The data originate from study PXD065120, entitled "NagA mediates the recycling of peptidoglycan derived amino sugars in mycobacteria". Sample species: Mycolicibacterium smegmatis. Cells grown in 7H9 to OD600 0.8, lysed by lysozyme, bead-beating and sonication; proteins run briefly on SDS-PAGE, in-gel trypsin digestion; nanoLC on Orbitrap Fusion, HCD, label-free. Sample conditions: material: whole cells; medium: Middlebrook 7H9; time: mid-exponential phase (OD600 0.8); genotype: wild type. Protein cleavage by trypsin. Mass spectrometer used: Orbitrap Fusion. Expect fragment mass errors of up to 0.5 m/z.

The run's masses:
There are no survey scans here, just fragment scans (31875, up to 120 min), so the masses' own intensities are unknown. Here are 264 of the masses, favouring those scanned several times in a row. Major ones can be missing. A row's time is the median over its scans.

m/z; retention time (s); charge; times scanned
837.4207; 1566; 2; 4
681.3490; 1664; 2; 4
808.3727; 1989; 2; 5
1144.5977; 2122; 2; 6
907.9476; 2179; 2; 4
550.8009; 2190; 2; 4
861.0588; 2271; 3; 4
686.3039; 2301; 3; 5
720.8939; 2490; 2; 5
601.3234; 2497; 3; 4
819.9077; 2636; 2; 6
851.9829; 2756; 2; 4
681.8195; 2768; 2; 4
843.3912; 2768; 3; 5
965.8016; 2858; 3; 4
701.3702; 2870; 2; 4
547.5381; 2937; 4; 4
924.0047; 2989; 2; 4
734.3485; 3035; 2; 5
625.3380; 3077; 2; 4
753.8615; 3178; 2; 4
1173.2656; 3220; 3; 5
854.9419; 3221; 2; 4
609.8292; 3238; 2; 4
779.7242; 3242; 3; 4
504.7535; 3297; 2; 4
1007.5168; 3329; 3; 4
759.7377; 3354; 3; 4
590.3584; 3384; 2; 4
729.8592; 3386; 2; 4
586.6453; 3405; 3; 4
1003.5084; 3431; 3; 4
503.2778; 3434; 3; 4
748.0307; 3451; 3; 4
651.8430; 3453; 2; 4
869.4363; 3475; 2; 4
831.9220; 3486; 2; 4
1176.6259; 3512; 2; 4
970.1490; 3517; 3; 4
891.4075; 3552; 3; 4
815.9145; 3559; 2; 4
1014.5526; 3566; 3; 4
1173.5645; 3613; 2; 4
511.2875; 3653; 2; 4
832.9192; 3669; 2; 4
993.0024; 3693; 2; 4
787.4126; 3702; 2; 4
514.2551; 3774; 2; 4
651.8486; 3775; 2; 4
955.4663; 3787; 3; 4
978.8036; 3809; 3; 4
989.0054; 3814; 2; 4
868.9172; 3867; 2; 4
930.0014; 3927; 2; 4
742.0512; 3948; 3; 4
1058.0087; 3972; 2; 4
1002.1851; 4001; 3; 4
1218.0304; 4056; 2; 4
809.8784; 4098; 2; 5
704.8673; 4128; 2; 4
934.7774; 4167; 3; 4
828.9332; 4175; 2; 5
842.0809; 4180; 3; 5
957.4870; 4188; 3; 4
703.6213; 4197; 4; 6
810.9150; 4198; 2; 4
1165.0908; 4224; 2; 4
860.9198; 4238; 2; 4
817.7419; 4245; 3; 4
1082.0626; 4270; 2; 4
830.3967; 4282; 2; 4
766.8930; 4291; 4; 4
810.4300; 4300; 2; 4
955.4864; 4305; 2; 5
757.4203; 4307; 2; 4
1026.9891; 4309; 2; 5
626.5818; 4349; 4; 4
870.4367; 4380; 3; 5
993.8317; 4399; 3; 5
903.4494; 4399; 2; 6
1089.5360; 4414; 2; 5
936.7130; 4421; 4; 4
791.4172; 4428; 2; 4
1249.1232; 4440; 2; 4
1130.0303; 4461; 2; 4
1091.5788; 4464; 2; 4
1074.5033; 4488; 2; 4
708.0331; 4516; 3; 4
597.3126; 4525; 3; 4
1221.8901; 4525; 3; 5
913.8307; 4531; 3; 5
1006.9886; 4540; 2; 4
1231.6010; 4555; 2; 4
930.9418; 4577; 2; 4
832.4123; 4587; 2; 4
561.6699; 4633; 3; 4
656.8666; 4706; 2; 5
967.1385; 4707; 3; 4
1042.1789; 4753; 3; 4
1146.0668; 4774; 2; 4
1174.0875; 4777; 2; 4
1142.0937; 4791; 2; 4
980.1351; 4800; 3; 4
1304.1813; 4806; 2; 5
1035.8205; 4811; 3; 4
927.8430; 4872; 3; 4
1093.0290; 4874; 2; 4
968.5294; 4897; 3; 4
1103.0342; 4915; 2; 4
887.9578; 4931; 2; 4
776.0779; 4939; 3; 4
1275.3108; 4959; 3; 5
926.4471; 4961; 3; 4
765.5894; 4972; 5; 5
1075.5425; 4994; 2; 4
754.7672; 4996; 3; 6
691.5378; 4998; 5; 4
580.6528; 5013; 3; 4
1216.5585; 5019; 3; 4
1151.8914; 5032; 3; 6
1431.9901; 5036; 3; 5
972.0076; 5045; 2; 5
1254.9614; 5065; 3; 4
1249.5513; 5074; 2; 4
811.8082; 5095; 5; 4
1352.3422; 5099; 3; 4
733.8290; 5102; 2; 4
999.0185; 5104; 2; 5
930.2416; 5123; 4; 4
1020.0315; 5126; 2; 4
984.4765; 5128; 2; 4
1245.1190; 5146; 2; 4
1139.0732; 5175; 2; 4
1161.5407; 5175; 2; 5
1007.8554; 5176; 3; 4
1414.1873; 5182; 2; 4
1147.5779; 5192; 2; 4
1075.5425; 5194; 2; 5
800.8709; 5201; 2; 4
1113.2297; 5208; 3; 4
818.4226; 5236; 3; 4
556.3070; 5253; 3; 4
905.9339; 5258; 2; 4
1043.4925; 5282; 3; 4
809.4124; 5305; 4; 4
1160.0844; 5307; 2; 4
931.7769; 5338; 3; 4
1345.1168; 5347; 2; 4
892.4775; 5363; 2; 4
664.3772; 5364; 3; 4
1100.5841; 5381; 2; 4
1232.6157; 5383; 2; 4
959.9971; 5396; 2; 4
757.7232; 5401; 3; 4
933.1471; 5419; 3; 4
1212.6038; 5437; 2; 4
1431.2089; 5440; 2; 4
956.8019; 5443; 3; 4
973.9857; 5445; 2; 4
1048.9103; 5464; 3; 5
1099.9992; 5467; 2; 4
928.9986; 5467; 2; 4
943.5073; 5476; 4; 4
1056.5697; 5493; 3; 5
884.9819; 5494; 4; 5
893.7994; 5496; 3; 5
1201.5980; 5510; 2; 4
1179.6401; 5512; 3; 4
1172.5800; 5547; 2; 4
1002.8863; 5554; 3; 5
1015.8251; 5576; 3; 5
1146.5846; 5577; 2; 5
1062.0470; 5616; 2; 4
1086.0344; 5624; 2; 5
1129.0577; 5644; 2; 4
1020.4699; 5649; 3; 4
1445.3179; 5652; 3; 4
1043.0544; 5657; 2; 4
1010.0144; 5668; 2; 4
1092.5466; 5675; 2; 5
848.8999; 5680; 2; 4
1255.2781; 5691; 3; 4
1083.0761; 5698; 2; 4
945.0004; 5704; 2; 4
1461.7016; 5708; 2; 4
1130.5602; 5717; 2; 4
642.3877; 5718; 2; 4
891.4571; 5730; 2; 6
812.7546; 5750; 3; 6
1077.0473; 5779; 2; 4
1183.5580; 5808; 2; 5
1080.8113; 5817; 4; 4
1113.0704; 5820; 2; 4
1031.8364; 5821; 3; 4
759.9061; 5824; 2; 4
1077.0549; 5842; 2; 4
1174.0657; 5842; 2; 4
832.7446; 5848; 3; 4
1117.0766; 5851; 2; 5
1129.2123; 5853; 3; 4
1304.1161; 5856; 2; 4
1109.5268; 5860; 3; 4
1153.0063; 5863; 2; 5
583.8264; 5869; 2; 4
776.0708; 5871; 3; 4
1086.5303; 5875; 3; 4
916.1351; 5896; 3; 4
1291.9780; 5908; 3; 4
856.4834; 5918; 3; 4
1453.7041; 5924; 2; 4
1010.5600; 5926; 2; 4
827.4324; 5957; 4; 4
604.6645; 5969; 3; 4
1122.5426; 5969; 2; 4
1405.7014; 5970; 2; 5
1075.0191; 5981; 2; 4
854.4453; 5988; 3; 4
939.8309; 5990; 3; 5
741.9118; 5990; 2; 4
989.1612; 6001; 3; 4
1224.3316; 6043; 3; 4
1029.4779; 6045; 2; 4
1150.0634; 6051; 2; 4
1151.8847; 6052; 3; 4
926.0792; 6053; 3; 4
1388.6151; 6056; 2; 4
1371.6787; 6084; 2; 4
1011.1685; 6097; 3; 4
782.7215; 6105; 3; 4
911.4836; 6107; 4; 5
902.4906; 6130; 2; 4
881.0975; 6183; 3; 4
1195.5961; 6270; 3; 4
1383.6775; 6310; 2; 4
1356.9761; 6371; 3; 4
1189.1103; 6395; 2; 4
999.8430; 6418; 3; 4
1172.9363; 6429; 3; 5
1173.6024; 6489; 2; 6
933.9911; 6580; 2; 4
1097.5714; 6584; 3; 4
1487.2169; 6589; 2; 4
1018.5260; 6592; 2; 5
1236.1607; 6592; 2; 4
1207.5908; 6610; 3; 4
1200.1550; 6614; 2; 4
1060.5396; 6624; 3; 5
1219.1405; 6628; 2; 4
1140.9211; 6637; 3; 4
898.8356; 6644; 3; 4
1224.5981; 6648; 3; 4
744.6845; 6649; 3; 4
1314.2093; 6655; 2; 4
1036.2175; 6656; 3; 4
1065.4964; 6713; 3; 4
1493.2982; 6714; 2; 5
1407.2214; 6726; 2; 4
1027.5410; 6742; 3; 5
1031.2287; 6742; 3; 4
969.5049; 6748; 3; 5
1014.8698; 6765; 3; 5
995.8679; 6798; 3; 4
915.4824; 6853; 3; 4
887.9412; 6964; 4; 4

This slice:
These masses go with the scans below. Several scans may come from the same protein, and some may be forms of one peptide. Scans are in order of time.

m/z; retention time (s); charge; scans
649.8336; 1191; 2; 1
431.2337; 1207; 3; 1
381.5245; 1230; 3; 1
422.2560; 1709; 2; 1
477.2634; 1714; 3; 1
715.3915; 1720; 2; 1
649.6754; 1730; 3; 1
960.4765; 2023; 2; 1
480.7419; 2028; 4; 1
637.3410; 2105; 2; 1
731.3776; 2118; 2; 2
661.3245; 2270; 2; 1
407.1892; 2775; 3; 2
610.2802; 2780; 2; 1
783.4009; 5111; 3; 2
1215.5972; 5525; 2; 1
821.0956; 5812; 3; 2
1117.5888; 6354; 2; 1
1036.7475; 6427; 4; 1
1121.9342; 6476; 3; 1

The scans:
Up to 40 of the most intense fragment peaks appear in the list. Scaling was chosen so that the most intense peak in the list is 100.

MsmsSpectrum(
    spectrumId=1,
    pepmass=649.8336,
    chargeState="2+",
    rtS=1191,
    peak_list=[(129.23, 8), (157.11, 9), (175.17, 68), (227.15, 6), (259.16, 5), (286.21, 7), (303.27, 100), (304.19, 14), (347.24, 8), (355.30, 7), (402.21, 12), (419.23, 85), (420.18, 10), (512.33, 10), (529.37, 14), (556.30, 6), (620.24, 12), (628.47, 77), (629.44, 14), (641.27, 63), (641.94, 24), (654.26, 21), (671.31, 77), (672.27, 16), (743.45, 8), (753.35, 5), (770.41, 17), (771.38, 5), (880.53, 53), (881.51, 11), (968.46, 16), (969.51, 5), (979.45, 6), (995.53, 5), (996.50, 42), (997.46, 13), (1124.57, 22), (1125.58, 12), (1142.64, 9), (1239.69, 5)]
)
Top hit: RFDHDVPEKR
Estimated confidence: high
Not ruled out: none close
Source protein: Fatty acid synthase (MSMEI_4637, I7GCU8)
Ion assignments: 303.27 y(2), 419.23 b(3), 671.31 b(5), 628.47 y(5), 175.17 y(1), 641.27 precursor-H2O²⁺, 880.53 y(7), 996.50 b(8), 1124.57 b(9), 654.26 b(5)-NH3, 770.41 b(6), 968.46 a(8), 672.27 b(5) 13C, 304.19 b(2), 529.37 y(4), 629.44 y(5) 13C, 997.46 b(8) 13C, 402.21 b(3)-NH3, 881.51 y(7) 13C, 512.33 y(4)-NH3, 420.18 b(3) 13C, 157.11 y(1)-H2O, 1142.64 y(9), 129.23 a(1), 743.45 y(6), 556.30 b(4), 979.45 b(8)-NH3, 771.38 b(6) 13C, 753.35 b(6)-NH3, 995.53 y(8)

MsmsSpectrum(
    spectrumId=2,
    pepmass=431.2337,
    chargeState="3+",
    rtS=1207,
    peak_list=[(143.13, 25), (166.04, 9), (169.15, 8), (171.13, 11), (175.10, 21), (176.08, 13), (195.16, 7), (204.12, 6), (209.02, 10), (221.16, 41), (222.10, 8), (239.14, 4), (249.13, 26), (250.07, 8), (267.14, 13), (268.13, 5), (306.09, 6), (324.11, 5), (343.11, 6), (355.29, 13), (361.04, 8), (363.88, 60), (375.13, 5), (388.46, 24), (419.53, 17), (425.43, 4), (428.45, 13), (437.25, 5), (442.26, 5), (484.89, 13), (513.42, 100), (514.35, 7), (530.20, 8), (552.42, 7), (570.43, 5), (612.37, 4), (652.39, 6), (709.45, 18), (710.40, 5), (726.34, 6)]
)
Top hit: EHGIEPVAQRR
Estimated confidence: high
Not ruled out: none close
Source protein: Putative S-adenosyl-L-methionine-dependent methyltransferase MSMEG_0095/MSMEI_0092 (MSMEG_0095, A0QNM2)
Ion assignments: 513.42 y(9)²⁺, 363.88 y(6)²⁺, 249.13 b(2)-H2O, 388.46 y(10)³⁺, 175.10 y(1), 484.89 y(8)²⁺, 428.45 y(7)²⁺, 267.14 b(2), 166.04 y(2)²⁺, 530.20 y(4), 726.34 y(6), 442.26 y(3)-NH3, 437.25 b(4), 324.11 b(3), 612.37 y(5)-NH3, 239.14 a(2), 425.43 precursor-H2O³⁺

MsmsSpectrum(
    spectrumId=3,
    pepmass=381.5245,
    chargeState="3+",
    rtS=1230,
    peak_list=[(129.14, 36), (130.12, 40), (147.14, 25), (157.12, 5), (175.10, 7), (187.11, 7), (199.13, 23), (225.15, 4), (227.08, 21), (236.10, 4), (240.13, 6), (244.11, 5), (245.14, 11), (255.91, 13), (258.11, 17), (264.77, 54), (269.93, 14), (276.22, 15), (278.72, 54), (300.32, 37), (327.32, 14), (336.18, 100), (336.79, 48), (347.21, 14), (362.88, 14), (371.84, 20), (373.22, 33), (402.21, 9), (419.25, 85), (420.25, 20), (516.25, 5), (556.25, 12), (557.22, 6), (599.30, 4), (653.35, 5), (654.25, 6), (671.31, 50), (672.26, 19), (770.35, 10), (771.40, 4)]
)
Compared with scan 1, this peptide measures about 156.10 Da lighter. Shared peaks include scan 1's b(3), b(4), b(5) and b(6). Moved by the same mass: that scan's y(2) to 147.14 (y(1) here), y(4) to 373.22 (y(3) here).
Top hit: RFDHDVPEK
Estimated confidence: high
Not ruled out: none close
Source protein: Fatty acid synthase (MSMEI_4637, I7GCU8)
Ion assignments: 336.18 b(5)²⁺, 419.25 b(3), 278.72 b(4)²⁺, 671.31 b(5), 130.12 y(1)-NH3, 129.14 a(1) or y(1)-H2O, 373.22 y(3), 147.14 y(1), 672.26 b(5) 13C, 276.22 y(2), 362.88 y(6)²⁺, 327.32 b(5)-H2O²⁺, 556.25 b(4), 770.35 b(6), 402.21 b(3)-NH3, 187.11 y(3)²⁺, 654.25 b(5)-NH3, 557.22 b(4) 13C, 653.35 b(5)-H2O, 771.40 b(6) 13C

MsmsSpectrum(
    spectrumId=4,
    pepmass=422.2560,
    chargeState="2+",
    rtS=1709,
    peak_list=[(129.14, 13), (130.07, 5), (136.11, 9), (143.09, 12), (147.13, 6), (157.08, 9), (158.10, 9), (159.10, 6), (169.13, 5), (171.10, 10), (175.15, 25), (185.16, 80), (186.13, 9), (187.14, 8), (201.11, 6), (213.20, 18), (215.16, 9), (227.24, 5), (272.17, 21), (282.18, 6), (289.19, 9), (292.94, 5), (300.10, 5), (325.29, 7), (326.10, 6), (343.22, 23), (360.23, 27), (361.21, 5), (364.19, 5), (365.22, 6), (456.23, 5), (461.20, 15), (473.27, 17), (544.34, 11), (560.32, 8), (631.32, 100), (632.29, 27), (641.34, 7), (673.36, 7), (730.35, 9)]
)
Top hit: LVSAIAGGR
Estimated confidence: high
Not ruled out: none close
Source protein: Fatty acid synthase (MSMEI_4637, I7GCU8)
Ion assignments: 631.32 y(7), 185.16 a(2), 360.23 y(4), 632.29 y(7) 13C, 175.15 y(1), 343.22 y(4)-NH3 or a(4), 272.17 a(3) or y(3)-NH3, 213.20 b(2), 473.27 y(5), 544.34 y(6), 215.16 y(2)-NH3, 289.19 y(3), 158.10 y(1)-NH3, 157.08 y(1)-H2O, 730.35 y(8), 282.18 b(3)-H2O, 361.21 y(4) 13C, 456.23 y(5)-NH3, 300.10 b(3)

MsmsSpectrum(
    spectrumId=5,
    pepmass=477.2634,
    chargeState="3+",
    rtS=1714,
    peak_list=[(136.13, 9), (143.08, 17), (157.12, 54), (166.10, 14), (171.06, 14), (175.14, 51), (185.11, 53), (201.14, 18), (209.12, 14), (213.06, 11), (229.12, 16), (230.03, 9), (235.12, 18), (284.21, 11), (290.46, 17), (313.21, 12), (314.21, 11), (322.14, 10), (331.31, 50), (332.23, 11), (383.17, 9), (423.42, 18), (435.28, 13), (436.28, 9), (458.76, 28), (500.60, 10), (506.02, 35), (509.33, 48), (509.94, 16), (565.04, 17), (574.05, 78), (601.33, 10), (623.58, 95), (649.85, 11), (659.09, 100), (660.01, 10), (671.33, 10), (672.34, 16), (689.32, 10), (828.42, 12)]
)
Top hit: IAVETAGVAATDRR
Estimated confidence: high
Not ruled out: none close
Source protein: Putative S-adenosyl-L-methionine-dependent methyltransferase MSMEG_0095/MSMEI_0092 (MSMEG_0095, A0QNM2)
Ion assignments: 659.09 y(13)²⁺, 623.58 y(12)²⁺, 574.05 y(11)²⁺, 157.12 a(2) or y(1)-H2O, 185.11 b(2), 175.14 y(1), 331.31 y(2), 509.33 y(10)²⁺, 458.76 y(9)²⁺, 423.42 y(8)²⁺, 672.34 y(6)-NH3, 166.10 y(2)²⁺, 284.21 b(3), 322.14 b(7)²⁺, 601.33 y(5)-NH3, 671.33 y(6)-H2O, 689.32 y(6), 383.17 y(11)³⁺

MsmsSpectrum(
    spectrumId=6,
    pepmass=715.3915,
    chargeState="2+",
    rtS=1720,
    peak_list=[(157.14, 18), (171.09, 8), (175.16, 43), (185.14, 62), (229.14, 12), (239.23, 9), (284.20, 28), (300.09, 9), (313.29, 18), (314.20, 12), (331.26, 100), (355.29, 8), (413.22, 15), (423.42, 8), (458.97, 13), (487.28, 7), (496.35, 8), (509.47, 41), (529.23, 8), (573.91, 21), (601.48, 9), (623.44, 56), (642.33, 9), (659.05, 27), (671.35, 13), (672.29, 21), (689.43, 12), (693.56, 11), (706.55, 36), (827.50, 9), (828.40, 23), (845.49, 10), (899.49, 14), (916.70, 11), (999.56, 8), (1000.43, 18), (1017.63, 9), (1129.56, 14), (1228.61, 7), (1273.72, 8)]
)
The same neutral mass as scan 5, in a different charge state and at about the same time. Shared peaks include scan 5's y(2), y(6), y(8)²⁺, y(9)²⁺, y(10)²⁺, y(11)²⁺, y(12)²⁺ and y(13)²⁺.
Top hit: IAVETAGVAATDRR
Estimated confidence: high
Not ruled out: none close
Source protein: Putative S-adenosyl-L-methionine-dependent methyltransferase MSMEG_0095/MSMEI_0092 (MSMEG_0095, A0QNM2)
Ion assignments: 331.26 y(2), 185.14 b(2), 623.44 y(12)²⁺, 175.16 y(1), 509.47 y(10)²⁺, 706.55 precursor-H2O²⁺, 284.20 b(3), 659.05 y(13)²⁺, 828.40 y(8)-NH3, 672.29 y(6)-NH3, 573.91 y(11)²⁺, 157.14 a(2) or y(1)-H2O, 313.29 y(2)-H2O, 413.22 b(4), 1129.56 y(11)-NH3, 899.49 y(9)-NH3, 671.35 y(6)-H2O, 458.97 y(9)²⁺, 689.43 y(6), 916.70 y(9), 845.49 y(8), 827.50 y(8)-H2O, 642.33 b(7), 1017.63 y(10), 999.56 y(10)-H2O, 423.42 y(8)²⁺, 529.23 y(4)-H2O, 496.35 b(5)-H2O, 1228.61 y(12)-NH3

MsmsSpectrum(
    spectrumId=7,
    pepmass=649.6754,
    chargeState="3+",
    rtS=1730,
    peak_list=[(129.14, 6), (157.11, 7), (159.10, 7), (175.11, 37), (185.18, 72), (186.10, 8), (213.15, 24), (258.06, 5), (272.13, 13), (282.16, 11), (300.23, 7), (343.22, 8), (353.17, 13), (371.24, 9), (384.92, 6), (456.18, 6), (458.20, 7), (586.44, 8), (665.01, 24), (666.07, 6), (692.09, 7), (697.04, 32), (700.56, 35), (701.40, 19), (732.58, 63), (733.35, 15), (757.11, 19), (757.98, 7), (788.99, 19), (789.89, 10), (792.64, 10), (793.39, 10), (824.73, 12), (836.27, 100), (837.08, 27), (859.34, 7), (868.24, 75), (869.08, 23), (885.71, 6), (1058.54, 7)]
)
Compared with scan 4, the neutral mass is about 1103.51 Da heavier. Shared peaks include scan 4's b(2), b(3) and y(1).
Top hit: LVSAIAGGRPM(ox)YEKPADR
Estimated confidence: fairly high
Not ruled out: none close
Source protein: Fatty acid synthase (MSMEI_4637, I7GCU8)
Ion assignments: 868.24 y(16)²⁺, 185.18 a(2), 732.58 y(13)²⁺, 175.11 y(1), 697.04 y(12)²⁺, 213.15 b(2), 788.99 y(14)²⁺, 353.17 b(4)-H2O, 272.13 a(3) or y(2)-H2O, 824.73 y(15)²⁺, 282.16 b(3)-H2O, 371.24 b(4), 343.22 y(3)-H2O or a(4), 586.44 y(5), 300.23 b(3), 458.20 y(4), 157.11 y(1)-H2O

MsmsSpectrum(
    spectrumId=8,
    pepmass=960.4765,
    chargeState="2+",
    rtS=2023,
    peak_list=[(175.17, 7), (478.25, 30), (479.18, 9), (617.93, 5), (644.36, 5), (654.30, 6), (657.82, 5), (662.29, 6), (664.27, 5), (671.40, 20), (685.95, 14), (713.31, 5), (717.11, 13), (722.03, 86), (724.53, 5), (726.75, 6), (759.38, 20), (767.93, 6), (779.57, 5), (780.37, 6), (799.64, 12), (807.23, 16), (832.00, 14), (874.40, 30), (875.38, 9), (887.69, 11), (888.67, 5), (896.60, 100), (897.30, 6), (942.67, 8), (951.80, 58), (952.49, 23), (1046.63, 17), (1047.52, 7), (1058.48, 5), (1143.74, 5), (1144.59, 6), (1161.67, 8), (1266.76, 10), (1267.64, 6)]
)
Top hit: AGETERDDALIRDPYAK
Estimated confidence: high
Not ruled out: none close
Source protein: Putative S-adenosyl-L-methionine-dependent methyltransferase MSMEG_0095/MSMEI_0092 (MSMEG_0095, A0QNM2)
Ion assignments: 896.60 y(15)²⁺, 722.03 b(13)²⁺, 951.80 precursor-H2O²⁺, 478.25 y(4), 874.40 b(8), 759.38 b(7), 1046.63 y(9), 832.00 y(14)²⁺, 717.11 y(12)²⁺, 887.69 b(16)²⁺ or y(15)-H2O²⁺, 875.38 b(8) 13C, 479.18 y(4) 13C, 1161.67 y(10), 1047.52 y(9) 13C, 1144.59 y(10)-NH3, 644.36 b(6), 1143.74 y(10)-H2O, 1058.48 b(10)

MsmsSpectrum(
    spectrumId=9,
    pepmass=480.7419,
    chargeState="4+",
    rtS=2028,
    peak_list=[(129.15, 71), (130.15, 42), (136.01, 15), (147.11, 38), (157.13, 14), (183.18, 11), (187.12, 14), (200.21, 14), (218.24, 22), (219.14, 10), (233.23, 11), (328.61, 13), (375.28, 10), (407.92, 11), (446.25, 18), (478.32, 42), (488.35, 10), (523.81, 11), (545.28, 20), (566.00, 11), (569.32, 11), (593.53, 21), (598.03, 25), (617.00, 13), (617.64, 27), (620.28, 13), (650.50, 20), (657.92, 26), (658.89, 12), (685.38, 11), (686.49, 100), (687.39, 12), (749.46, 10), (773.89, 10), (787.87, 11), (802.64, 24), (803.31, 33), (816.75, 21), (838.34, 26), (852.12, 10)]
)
Top hit: AGETERDDALIRDPYAK
Estimated confidence: high
Not ruled out: none close
Source protein: Putative S-adenosyl-L-methionine-dependent methyltransferase MSMEG_0095/MSMEI_0092 (MSMEG_0095, A0QNM2)
Ion assignments: 129.15 b(2), 478.32 y(4), 147.11 y(1), 218.24 y(2), 136.01 immonium Y, 200.21 y(2)-H2O, 523.81 y(9)²⁺, 852.12 b(15)²⁺, 375.28 y(6)²⁺, 749.46 y(6), 488.35 b(5) or y(8)²⁺

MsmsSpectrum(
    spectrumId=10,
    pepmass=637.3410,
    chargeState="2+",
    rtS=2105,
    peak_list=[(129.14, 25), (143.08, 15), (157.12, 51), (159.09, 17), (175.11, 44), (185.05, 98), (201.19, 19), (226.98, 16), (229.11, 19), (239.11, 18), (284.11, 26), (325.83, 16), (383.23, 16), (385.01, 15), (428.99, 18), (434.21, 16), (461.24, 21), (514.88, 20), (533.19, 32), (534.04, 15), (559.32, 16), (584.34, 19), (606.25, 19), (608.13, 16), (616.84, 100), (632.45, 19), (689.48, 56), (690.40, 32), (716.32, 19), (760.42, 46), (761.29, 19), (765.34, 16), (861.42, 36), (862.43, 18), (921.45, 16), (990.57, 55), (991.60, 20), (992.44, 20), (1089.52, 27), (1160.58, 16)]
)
Relative to scan 5, this peptide measures about 156.10 Da lighter. Recurring here: that scan's b(2), b(3) and y(1). Moved by the same mass: that scan's y(6) to 533.19 (y(5) here).
Top hit: IAVETAGVAATDR
Estimated confidence: high
Not ruled out: none close
Source protein: Putative S-adenosyl-L-methionine-dependent methyltransferase MSMEG_0095/MSMEI_0092 (MSMEG_0095, A0QNM2)
Ion assignments: 185.05 b(2), 689.48 y(7), 990.57 y(10), 157.12 a(2), 760.42 y(8), 175.11 y(1), 861.42 y(9), 533.19 y(5), 690.40 y(7) 13C, 1089.52 y(11), 284.11 b(3), 991.60 y(10) 13C, 761.29 y(8) 13C, 632.45 y(6), 862.43 y(9) 13C, 1160.58 y(12), 534.04 y(5) 13C

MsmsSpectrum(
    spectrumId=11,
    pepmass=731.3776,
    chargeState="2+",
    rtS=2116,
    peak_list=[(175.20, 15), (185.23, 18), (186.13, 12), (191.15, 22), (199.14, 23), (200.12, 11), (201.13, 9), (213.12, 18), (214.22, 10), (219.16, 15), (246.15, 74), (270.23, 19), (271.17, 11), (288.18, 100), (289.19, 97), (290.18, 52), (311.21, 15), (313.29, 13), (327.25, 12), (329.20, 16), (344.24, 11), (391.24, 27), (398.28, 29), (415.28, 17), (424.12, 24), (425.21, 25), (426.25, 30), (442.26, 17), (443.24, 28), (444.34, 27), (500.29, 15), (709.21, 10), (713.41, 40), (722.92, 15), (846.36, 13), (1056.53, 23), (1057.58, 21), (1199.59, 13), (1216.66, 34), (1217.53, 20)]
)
Top hit: RQEAAMLLSTDAR
Estimated confidence: fairly high
Not ruled out: none close
Source protein: Fatty acid synthase (MSMEI_4637, I7GCU8)
Ion assignments: 246.15 y(2), 1216.66 b(11), 1217.53 b(11) 13C, 175.20 y(1), 1199.59 b(11)-NH3, 344.24 y(3)-NH3 or b(6)²⁺

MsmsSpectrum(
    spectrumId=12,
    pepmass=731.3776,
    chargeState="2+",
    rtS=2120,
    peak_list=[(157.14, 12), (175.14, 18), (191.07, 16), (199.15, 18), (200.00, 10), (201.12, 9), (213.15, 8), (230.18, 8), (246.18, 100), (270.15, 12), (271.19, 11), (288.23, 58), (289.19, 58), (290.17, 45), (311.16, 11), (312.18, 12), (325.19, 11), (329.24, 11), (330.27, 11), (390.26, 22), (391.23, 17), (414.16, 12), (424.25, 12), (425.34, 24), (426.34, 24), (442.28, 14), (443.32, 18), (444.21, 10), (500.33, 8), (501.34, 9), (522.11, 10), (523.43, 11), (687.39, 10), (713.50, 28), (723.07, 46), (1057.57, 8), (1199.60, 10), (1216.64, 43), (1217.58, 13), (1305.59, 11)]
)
Same precursor as scan 11 and at about the same time. Shared peaks include that scan's b(11), y(1) and y(2).
Top hit: RQEAAMLLSTDAR
Estimated confidence: high
Not ruled out: none close
Source protein: Fatty acid synthase (MSMEI_4637, I7GCU8)
Ion assignments: 246.18 y(2), 1216.64 b(11), 175.14 y(1), 1217.58 b(11) 13C, 157.14 y(1)-H2O, 414.16 b(3), 1305.59 y(12), 1199.60 b(11)-NH3, 687.39 b(6)

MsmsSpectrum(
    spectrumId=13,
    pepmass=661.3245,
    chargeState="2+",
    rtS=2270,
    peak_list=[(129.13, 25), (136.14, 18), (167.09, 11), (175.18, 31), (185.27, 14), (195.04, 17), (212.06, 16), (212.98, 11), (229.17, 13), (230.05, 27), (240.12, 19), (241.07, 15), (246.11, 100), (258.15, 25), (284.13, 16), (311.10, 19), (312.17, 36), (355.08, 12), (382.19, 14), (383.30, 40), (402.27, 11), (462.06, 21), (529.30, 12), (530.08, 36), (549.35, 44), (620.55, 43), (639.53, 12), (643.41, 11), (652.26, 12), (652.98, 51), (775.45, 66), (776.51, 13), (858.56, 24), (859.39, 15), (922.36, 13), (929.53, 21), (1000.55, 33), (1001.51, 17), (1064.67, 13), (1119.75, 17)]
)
Top hit: QEAAM(ox)LLSTDAR
Estimated confidence: high
Not ruled out: none close
Source protein: Fatty acid synthase (MSMEI_4637, I7GCU8)
Ion assignments: 246.11 y(2), 775.45 y(7), 549.35 y(5), 383.30 b(4)-NH3, 530.08 b(5)-NH3, 312.17 b(3)-NH3, 175.18 y(1), 230.05 a(2), 258.15 b(2), 462.06 y(4) or y(8)²⁺, 240.12 b(2)-H2O, 311.10 b(3)-H2O, 382.19 b(4)-H2O, 1064.67 y(10), 229.17 y(2)-NH3, 922.36 y(8), 776.51 y(7) 13C, 529.30 b(5)-H2O, 652.26 precursor-H2O²⁺, 643.41 b(6)-NH3

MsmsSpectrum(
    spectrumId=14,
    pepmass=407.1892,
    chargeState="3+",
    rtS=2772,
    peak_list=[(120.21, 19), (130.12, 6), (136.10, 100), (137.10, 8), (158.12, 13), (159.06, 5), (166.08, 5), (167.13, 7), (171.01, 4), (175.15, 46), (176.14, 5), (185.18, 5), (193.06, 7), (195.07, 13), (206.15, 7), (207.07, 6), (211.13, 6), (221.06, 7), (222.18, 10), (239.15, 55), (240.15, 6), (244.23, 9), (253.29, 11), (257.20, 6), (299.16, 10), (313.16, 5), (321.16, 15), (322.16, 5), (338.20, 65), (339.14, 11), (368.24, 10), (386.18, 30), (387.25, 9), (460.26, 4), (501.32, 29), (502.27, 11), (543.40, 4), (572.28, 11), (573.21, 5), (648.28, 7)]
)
Top hit: THFFDAYYR
Estimated confidence: high
Not ruled out: none close
Source protein: Putative S-adenosyl-L-methionine-dependent methyltransferase MSMEG_0095/MSMEI_0092 (MSMEG_0095, A0QNM2)
Ion assignments: 136.10 immonium Y, 338.20 y(2), 239.15 b(2), 175.15 y(1), 386.18 b(3), 501.32 y(3), 321.16 y(2)-NH3, 158.12 y(1)-NH3, 572.28 y(4), 502.27 y(3) 13C, 387.25 b(3) 13C, 221.06 b(2)-H2O, 648.28 b(5), 211.13 a(2), 573.21 y(4) 13C

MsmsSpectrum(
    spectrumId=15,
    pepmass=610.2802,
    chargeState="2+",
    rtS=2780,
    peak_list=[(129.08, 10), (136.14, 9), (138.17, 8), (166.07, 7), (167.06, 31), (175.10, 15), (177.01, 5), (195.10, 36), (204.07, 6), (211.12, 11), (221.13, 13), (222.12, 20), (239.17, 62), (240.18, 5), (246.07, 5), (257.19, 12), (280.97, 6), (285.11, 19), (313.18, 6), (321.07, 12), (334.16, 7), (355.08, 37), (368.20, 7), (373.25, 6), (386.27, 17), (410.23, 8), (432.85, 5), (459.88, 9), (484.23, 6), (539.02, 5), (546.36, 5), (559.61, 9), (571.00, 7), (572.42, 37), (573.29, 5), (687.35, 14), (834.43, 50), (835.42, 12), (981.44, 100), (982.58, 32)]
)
The same neutral mass as scan 14, at another charge and at about the same time. Recurring here: scan 14's b(2), b(3), y(1) and y(4).
Top hit: THFFDAYYR
Estimated confidence: high
Not ruled out: none close
Source protein: Putative S-adenosyl-L-methionine-dependent methyltransferase MSMEG_0095/MSMEI_0092 (MSMEG_0095, A0QNM2)
Ion assignments: 981.44 y(7), 239.17 b(2), 834.43 y(6), 572.42 y(4), 982.58 y(7) 13C, 222.12 b(2)-NH3, 386.27 b(3), 175.10 y(1), 687.35 y(5), 221.13 b(2)-H2O, 835.42 y(6) 13C, 211.12 a(2), 136.14 immonium Y, 368.20 b(3)-H2O, 484.23 y(3)-NH3, 573.29 y(4) 13C

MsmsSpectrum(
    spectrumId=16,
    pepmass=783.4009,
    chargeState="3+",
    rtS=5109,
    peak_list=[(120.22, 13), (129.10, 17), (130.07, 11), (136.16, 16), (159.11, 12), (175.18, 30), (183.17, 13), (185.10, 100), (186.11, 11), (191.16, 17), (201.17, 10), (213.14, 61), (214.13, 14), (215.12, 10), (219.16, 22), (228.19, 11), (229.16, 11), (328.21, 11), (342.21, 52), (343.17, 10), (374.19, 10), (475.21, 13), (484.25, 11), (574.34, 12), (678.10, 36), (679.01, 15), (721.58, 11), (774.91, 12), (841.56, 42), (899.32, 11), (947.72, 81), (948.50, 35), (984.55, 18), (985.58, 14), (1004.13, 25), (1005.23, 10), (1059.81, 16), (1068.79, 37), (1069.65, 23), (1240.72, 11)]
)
Top hit: LVELPDDPDRAAFSTFVTAQR
Estimated confidence: high
Not ruled out: none close
Source protein: Putative S-adenosyl-L-methionine-dependent methyltransferase MSMEG_0095/MSMEI_0092 (MSMEG_0095, A0QNM2)
Ion assignments: 185.10 a(2), 947.72 y(17)²⁺, 213.14 b(2), 342.21 b(3), 841.56 y(15)²⁺, 1068.79 y(19)²⁺, 678.10 y(12)²⁺, 175.18 y(1), 1004.13 y(18)²⁺, 475.21 y(4), 120.22 immonium F, 574.34 y(5), 774.91 y(14)-H2O²⁺, 899.32 y(16)²⁺, 228.19 b(4)²⁺, 374.19 y(3)

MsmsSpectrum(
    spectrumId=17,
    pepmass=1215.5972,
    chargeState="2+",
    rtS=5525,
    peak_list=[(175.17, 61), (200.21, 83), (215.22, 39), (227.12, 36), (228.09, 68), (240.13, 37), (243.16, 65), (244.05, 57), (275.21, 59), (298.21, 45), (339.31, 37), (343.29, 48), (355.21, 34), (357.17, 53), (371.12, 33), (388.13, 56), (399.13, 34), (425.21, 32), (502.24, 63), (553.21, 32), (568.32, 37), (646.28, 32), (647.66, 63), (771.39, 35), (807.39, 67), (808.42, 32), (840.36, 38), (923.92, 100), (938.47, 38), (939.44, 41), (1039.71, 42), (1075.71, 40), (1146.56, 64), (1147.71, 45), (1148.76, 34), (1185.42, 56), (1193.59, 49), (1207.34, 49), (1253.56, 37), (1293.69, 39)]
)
Top hit: IENLDPEAAAIFAHMGNYQAVR
Estimated confidence: fairly high
Not ruled out: none close
Source protein: Putative S-adenosyl-L-methionine-dependent methyltransferase MSMEG_0095/MSMEI_0092 (MSMEG_0095, A0QNM2)
Ion assignments: 807.39 y(7), 243.16 b(2), 1146.56 y(10), 175.17 y(1), 357.17 b(3), 1147.71 y(10) 13C, 1293.69 y(11), 215.22 a(2), 938.47 y(8), 568.32 b(5)-NH3, 808.42 y(7) 13C

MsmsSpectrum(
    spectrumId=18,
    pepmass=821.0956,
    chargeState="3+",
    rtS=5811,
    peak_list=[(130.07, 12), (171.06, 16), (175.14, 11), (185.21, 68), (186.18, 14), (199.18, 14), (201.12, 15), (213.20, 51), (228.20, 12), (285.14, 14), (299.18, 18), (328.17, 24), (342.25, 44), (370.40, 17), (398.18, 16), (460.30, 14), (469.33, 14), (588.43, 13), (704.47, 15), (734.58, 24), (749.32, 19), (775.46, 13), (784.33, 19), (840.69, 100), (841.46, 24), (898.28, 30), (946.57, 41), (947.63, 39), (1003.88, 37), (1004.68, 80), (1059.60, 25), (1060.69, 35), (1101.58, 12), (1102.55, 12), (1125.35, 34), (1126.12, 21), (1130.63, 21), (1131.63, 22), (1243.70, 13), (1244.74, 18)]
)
Against scan 16, the neutral mass is about 113.08 Da heavier. Shared peaks include that scan's b(2), b(3) and b(4)²⁺. Shifted by that mass, divided by the ion's charge: that scan's y(4) to 588.43 (y(5) here), y(12)²⁺ to 734.58 (y(13)²⁺ here), y(15)²⁺ to 898.28 (y(16)²⁺ here), y(17)²⁺ to 1003.88 (y(18)²⁺ here), y(18)²⁺ to 1060.69 (y(19)²⁺ here).
Top hit: LVELPDDPDRAAFSTFVTAQRL
Estimated confidence: fairly high
Not ruled out: none close
Source protein: Putative S-adenosyl-L-methionine-dependent methyltransferase MSMEG_0095/MSMEI_0092 (MSMEG_0095, A0QNM2)
Ion assignments: 840.69 y(15)²⁺, 185.21 a(2), 213.20 b(2), 342.25 b(3), 946.57 y(17)-H2O²⁺, 1003.88 y(18)²⁺, 1060.69 y(19)²⁺, 1125.35 y(20)²⁺, 898.28 y(16)²⁺, 734.58 y(13)²⁺, 398.18 y(3)-H2O, 469.33 y(4)-H2O, 588.43 y(5), 228.20 b(4)²⁺

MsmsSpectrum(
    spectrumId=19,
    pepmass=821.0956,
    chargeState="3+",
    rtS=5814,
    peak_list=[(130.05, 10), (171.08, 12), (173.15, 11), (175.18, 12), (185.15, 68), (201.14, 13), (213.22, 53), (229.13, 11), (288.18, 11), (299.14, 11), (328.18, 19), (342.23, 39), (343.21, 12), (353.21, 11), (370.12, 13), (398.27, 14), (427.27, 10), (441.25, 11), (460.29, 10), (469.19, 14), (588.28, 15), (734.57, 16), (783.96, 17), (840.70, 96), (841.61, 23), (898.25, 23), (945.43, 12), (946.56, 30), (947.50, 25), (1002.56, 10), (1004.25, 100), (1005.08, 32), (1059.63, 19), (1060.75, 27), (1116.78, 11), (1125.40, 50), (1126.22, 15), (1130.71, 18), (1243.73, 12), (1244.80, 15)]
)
The same precursor as scan 18 and at about the same time. Shared peaks include scan 18's b(3), y(5), y(13)²⁺, y(15)²⁺, y(16)²⁺, y(18)²⁺, y(19)²⁺ and y(20)²⁺.
Top hit: LVELPDDPDRAAFSTFVTAQRL
Estimated confidence: fairly high
Not ruled out: none close
Source protein: Putative S-adenosyl-L-methionine-dependent methyltransferase MSMEG_0095/MSMEI_0092 (MSMEG_0095, A0QNM2)
Ion assignments: 1004.25 y(18)²⁺, 840.70 y(15)²⁺, 185.15 a(2), 213.22 b(2), 1125.40 y(20)²⁺, 342.23 b(3), 946.56 y(17)-H2O²⁺, 1060.75 y(19)²⁺, 898.25 y(16)²⁺, 734.57 y(13)²⁺, 588.28 y(5), 398.27 y(3)-H2O, 469.19 y(4)-H2O, 288.18 y(2), 427.27 a(4)

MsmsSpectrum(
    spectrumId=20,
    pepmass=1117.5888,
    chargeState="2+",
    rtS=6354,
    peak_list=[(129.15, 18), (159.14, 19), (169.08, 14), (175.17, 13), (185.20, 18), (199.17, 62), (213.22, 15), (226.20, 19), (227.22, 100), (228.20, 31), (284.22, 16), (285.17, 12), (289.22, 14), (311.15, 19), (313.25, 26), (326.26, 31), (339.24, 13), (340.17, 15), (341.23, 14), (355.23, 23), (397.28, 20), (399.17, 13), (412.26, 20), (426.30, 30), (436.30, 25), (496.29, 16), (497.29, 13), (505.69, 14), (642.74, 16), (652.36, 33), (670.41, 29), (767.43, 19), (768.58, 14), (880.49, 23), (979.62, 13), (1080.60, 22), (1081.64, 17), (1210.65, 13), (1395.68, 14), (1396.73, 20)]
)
Top hit: ILVAGAGTGVWETVLDSEFAAK
Estimated confidence: high
Not ruled out: none close
Source protein: Putative S-adenosyl-L-methionine-dependent methyltransferase MSMEG_0095/MSMEI_0092 (MSMEG_0095, A0QNM2)
Ion assignments: 227.22 b(2), 199.17 a(2), 652.36 y(6), 326.26 b(3), 426.30 a(5), 436.30 y(4) or b(5)-H2O, 880.49 y(8), 1080.60 y(10), 397.28 b(4), 767.43 y(7), 159.14 immonium W, 129.15 y(1)-H2O, 1081.64 y(10) 13C, 1395.68 y(12), 289.22 y(3), 979.62 y(9)

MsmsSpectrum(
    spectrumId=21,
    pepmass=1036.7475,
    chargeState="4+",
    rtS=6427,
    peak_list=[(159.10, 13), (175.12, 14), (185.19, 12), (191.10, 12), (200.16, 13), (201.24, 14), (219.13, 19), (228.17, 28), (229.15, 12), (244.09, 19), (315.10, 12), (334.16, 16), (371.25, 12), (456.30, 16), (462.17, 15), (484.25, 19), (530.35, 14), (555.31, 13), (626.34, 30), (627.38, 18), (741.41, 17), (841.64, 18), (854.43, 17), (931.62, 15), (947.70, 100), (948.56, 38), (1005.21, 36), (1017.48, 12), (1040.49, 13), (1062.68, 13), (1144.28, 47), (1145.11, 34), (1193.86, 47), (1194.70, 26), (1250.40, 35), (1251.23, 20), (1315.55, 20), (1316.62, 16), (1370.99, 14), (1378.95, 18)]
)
Top hit: FADQLNLSSALDIQELVYDDPDRADVAEWLDAHGWR
Estimated confidence: fairly high
Not ruled out: none close
Source protein: Putative S-adenosyl-L-methionine-dependent methyltransferase MSMEG_0095/MSMEI_0092 (MSMEG_0095, A0QNM2)
Ion assignments: 947.70 y(16)²⁺, 1193.86 y(20)²⁺, 1144.28 y(19)²⁺, 1005.21 y(17)²⁺, 1250.40 y(21)²⁺, 626.34 y(5), 219.13 b(2), 841.64 y(14)²⁺, 1378.95 y(23)²⁺, 854.43 y(7), 741.41 y(6), 334.16 b(3), 462.17 b(4), 175.12 y(1), 1062.68 y(18)²⁺, 555.31 y(4), 159.10 immonium W, 1040.49 y(8), 371.25 y(6)²⁺, 191.10 a(2)

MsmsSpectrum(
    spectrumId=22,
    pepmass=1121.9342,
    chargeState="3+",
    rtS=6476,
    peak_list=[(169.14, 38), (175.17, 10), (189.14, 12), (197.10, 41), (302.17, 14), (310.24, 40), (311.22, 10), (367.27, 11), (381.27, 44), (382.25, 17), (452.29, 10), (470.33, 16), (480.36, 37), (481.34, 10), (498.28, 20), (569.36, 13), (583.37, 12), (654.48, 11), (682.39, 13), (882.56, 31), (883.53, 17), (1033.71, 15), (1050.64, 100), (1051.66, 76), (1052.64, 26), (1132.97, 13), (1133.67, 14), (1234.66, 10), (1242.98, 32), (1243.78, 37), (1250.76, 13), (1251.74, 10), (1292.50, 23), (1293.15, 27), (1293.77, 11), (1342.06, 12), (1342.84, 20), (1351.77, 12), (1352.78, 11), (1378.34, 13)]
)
Top hit: MGLPVLAVVGYAQSFADGVHTSIPAPGLGALGAAR
Estimated confidence: fairly high
Not ruled out: none close
Source protein: Fatty acid synthase (MSMEI_4637, I7GCU8)
Ion assignments: 1050.64 y(12), 1051.66 y(12) 13C, 381.27 b(4)-H2O, 480.36 b(5)-H2O, 1242.98 y(26)²⁺, 882.56 y(10), 1292.50 y(27)²⁺, 498.28 b(5), 883.53 y(10) 13C, 470.33 y(5)-NH3 or a(5), 302.17 b(3), 682.39 b(7), 1250.76 y(14), 1132.97 y(24)²⁺, 1342.06 y(28)²⁺, 189.14 b(2), 583.37 a(6), 1351.77 y(15), 1352.78 y(15) 13C, 481.34 b(5)-H2O 13C, 175.17 y(1), 1251.74 y(14) 13C

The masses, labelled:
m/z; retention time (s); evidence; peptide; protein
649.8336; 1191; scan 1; RFDHDVPEKR; Fatty acid synthase (I7GCU8)
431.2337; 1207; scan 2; EHGIEPVAQRR; MSMEG_0095
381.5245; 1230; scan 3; RFDHDVPEK; Fatty acid synthase (I7GCU8)
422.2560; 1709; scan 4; LVSAIAGGR; Fatty acid synthase (I7GCU8)
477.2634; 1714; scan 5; IAVETAGVAATDRR; MSMEG_0095
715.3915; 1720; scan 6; IAVETAGVAATDRR; MSMEG_0095
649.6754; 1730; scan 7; LVSAIAGGRPM(ox)YEKPADR; Fatty acid synthase (I7GCU8)
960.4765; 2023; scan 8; AGETERDDALIRDPYAK; MSMEG_0095
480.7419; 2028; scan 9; AGETERDDALIRDPYAK; MSMEG_0095
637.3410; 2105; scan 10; IAVETAGVAATDR; MSMEG_0095
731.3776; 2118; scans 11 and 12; RQEAAMLLSTDAR; Fatty acid synthase (I7GCU8)
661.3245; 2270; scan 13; QEAAM(ox)LLSTDAR; Fatty acid synthase (I7GCU8)
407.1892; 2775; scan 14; THFFDAYYR; MSMEG_0095
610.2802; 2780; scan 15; THFFDAYYR; MSMEG_0095
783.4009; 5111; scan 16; LVELPDDPDRAAFSTFVTAQR; MSMEG_0095
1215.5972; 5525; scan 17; IENLDPEAAAIFAHMGNYQAVR; MSMEG_0095
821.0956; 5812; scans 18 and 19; LVELPDDPDRAAFSTFVTAQRL; MSMEG_0095
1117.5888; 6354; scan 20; ILVAGAGTGVWETVLDSEFAAK; MSMEG_0095
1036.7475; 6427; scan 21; FADQLNLSSALDIQELVYDDPDRADVAEWLDAHGWR; MSMEG_0095
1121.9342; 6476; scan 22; MGLPVLAVVGYAQSFADGVHTSIPAPGLGALGAAR; Fatty acid synthase (I7GCU8)

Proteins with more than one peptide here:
- Scans 1, 3, 4, 7, 11, 12, 13 and 22: 7 peptides of Fatty acid synthase (MSMEI_4637, I7GCU8). These scans cover residues 2831-2865 and 3041-3080 of its 3089 residues.
- Scans 2, 5, 6, 8, 9, 10, 14, 15, 16, 17, 18, 19, 20 and 21: 10 peptides of Putative S-adenosyl-L-methionine-dependent methyltransferase MSMEG_0095/MSMEI_0092 (MSMEG_0095, A0QNM2). These scans cover residues 29-98, 148-158, 216-229, 239-274 and 290-311 of its 311 residues.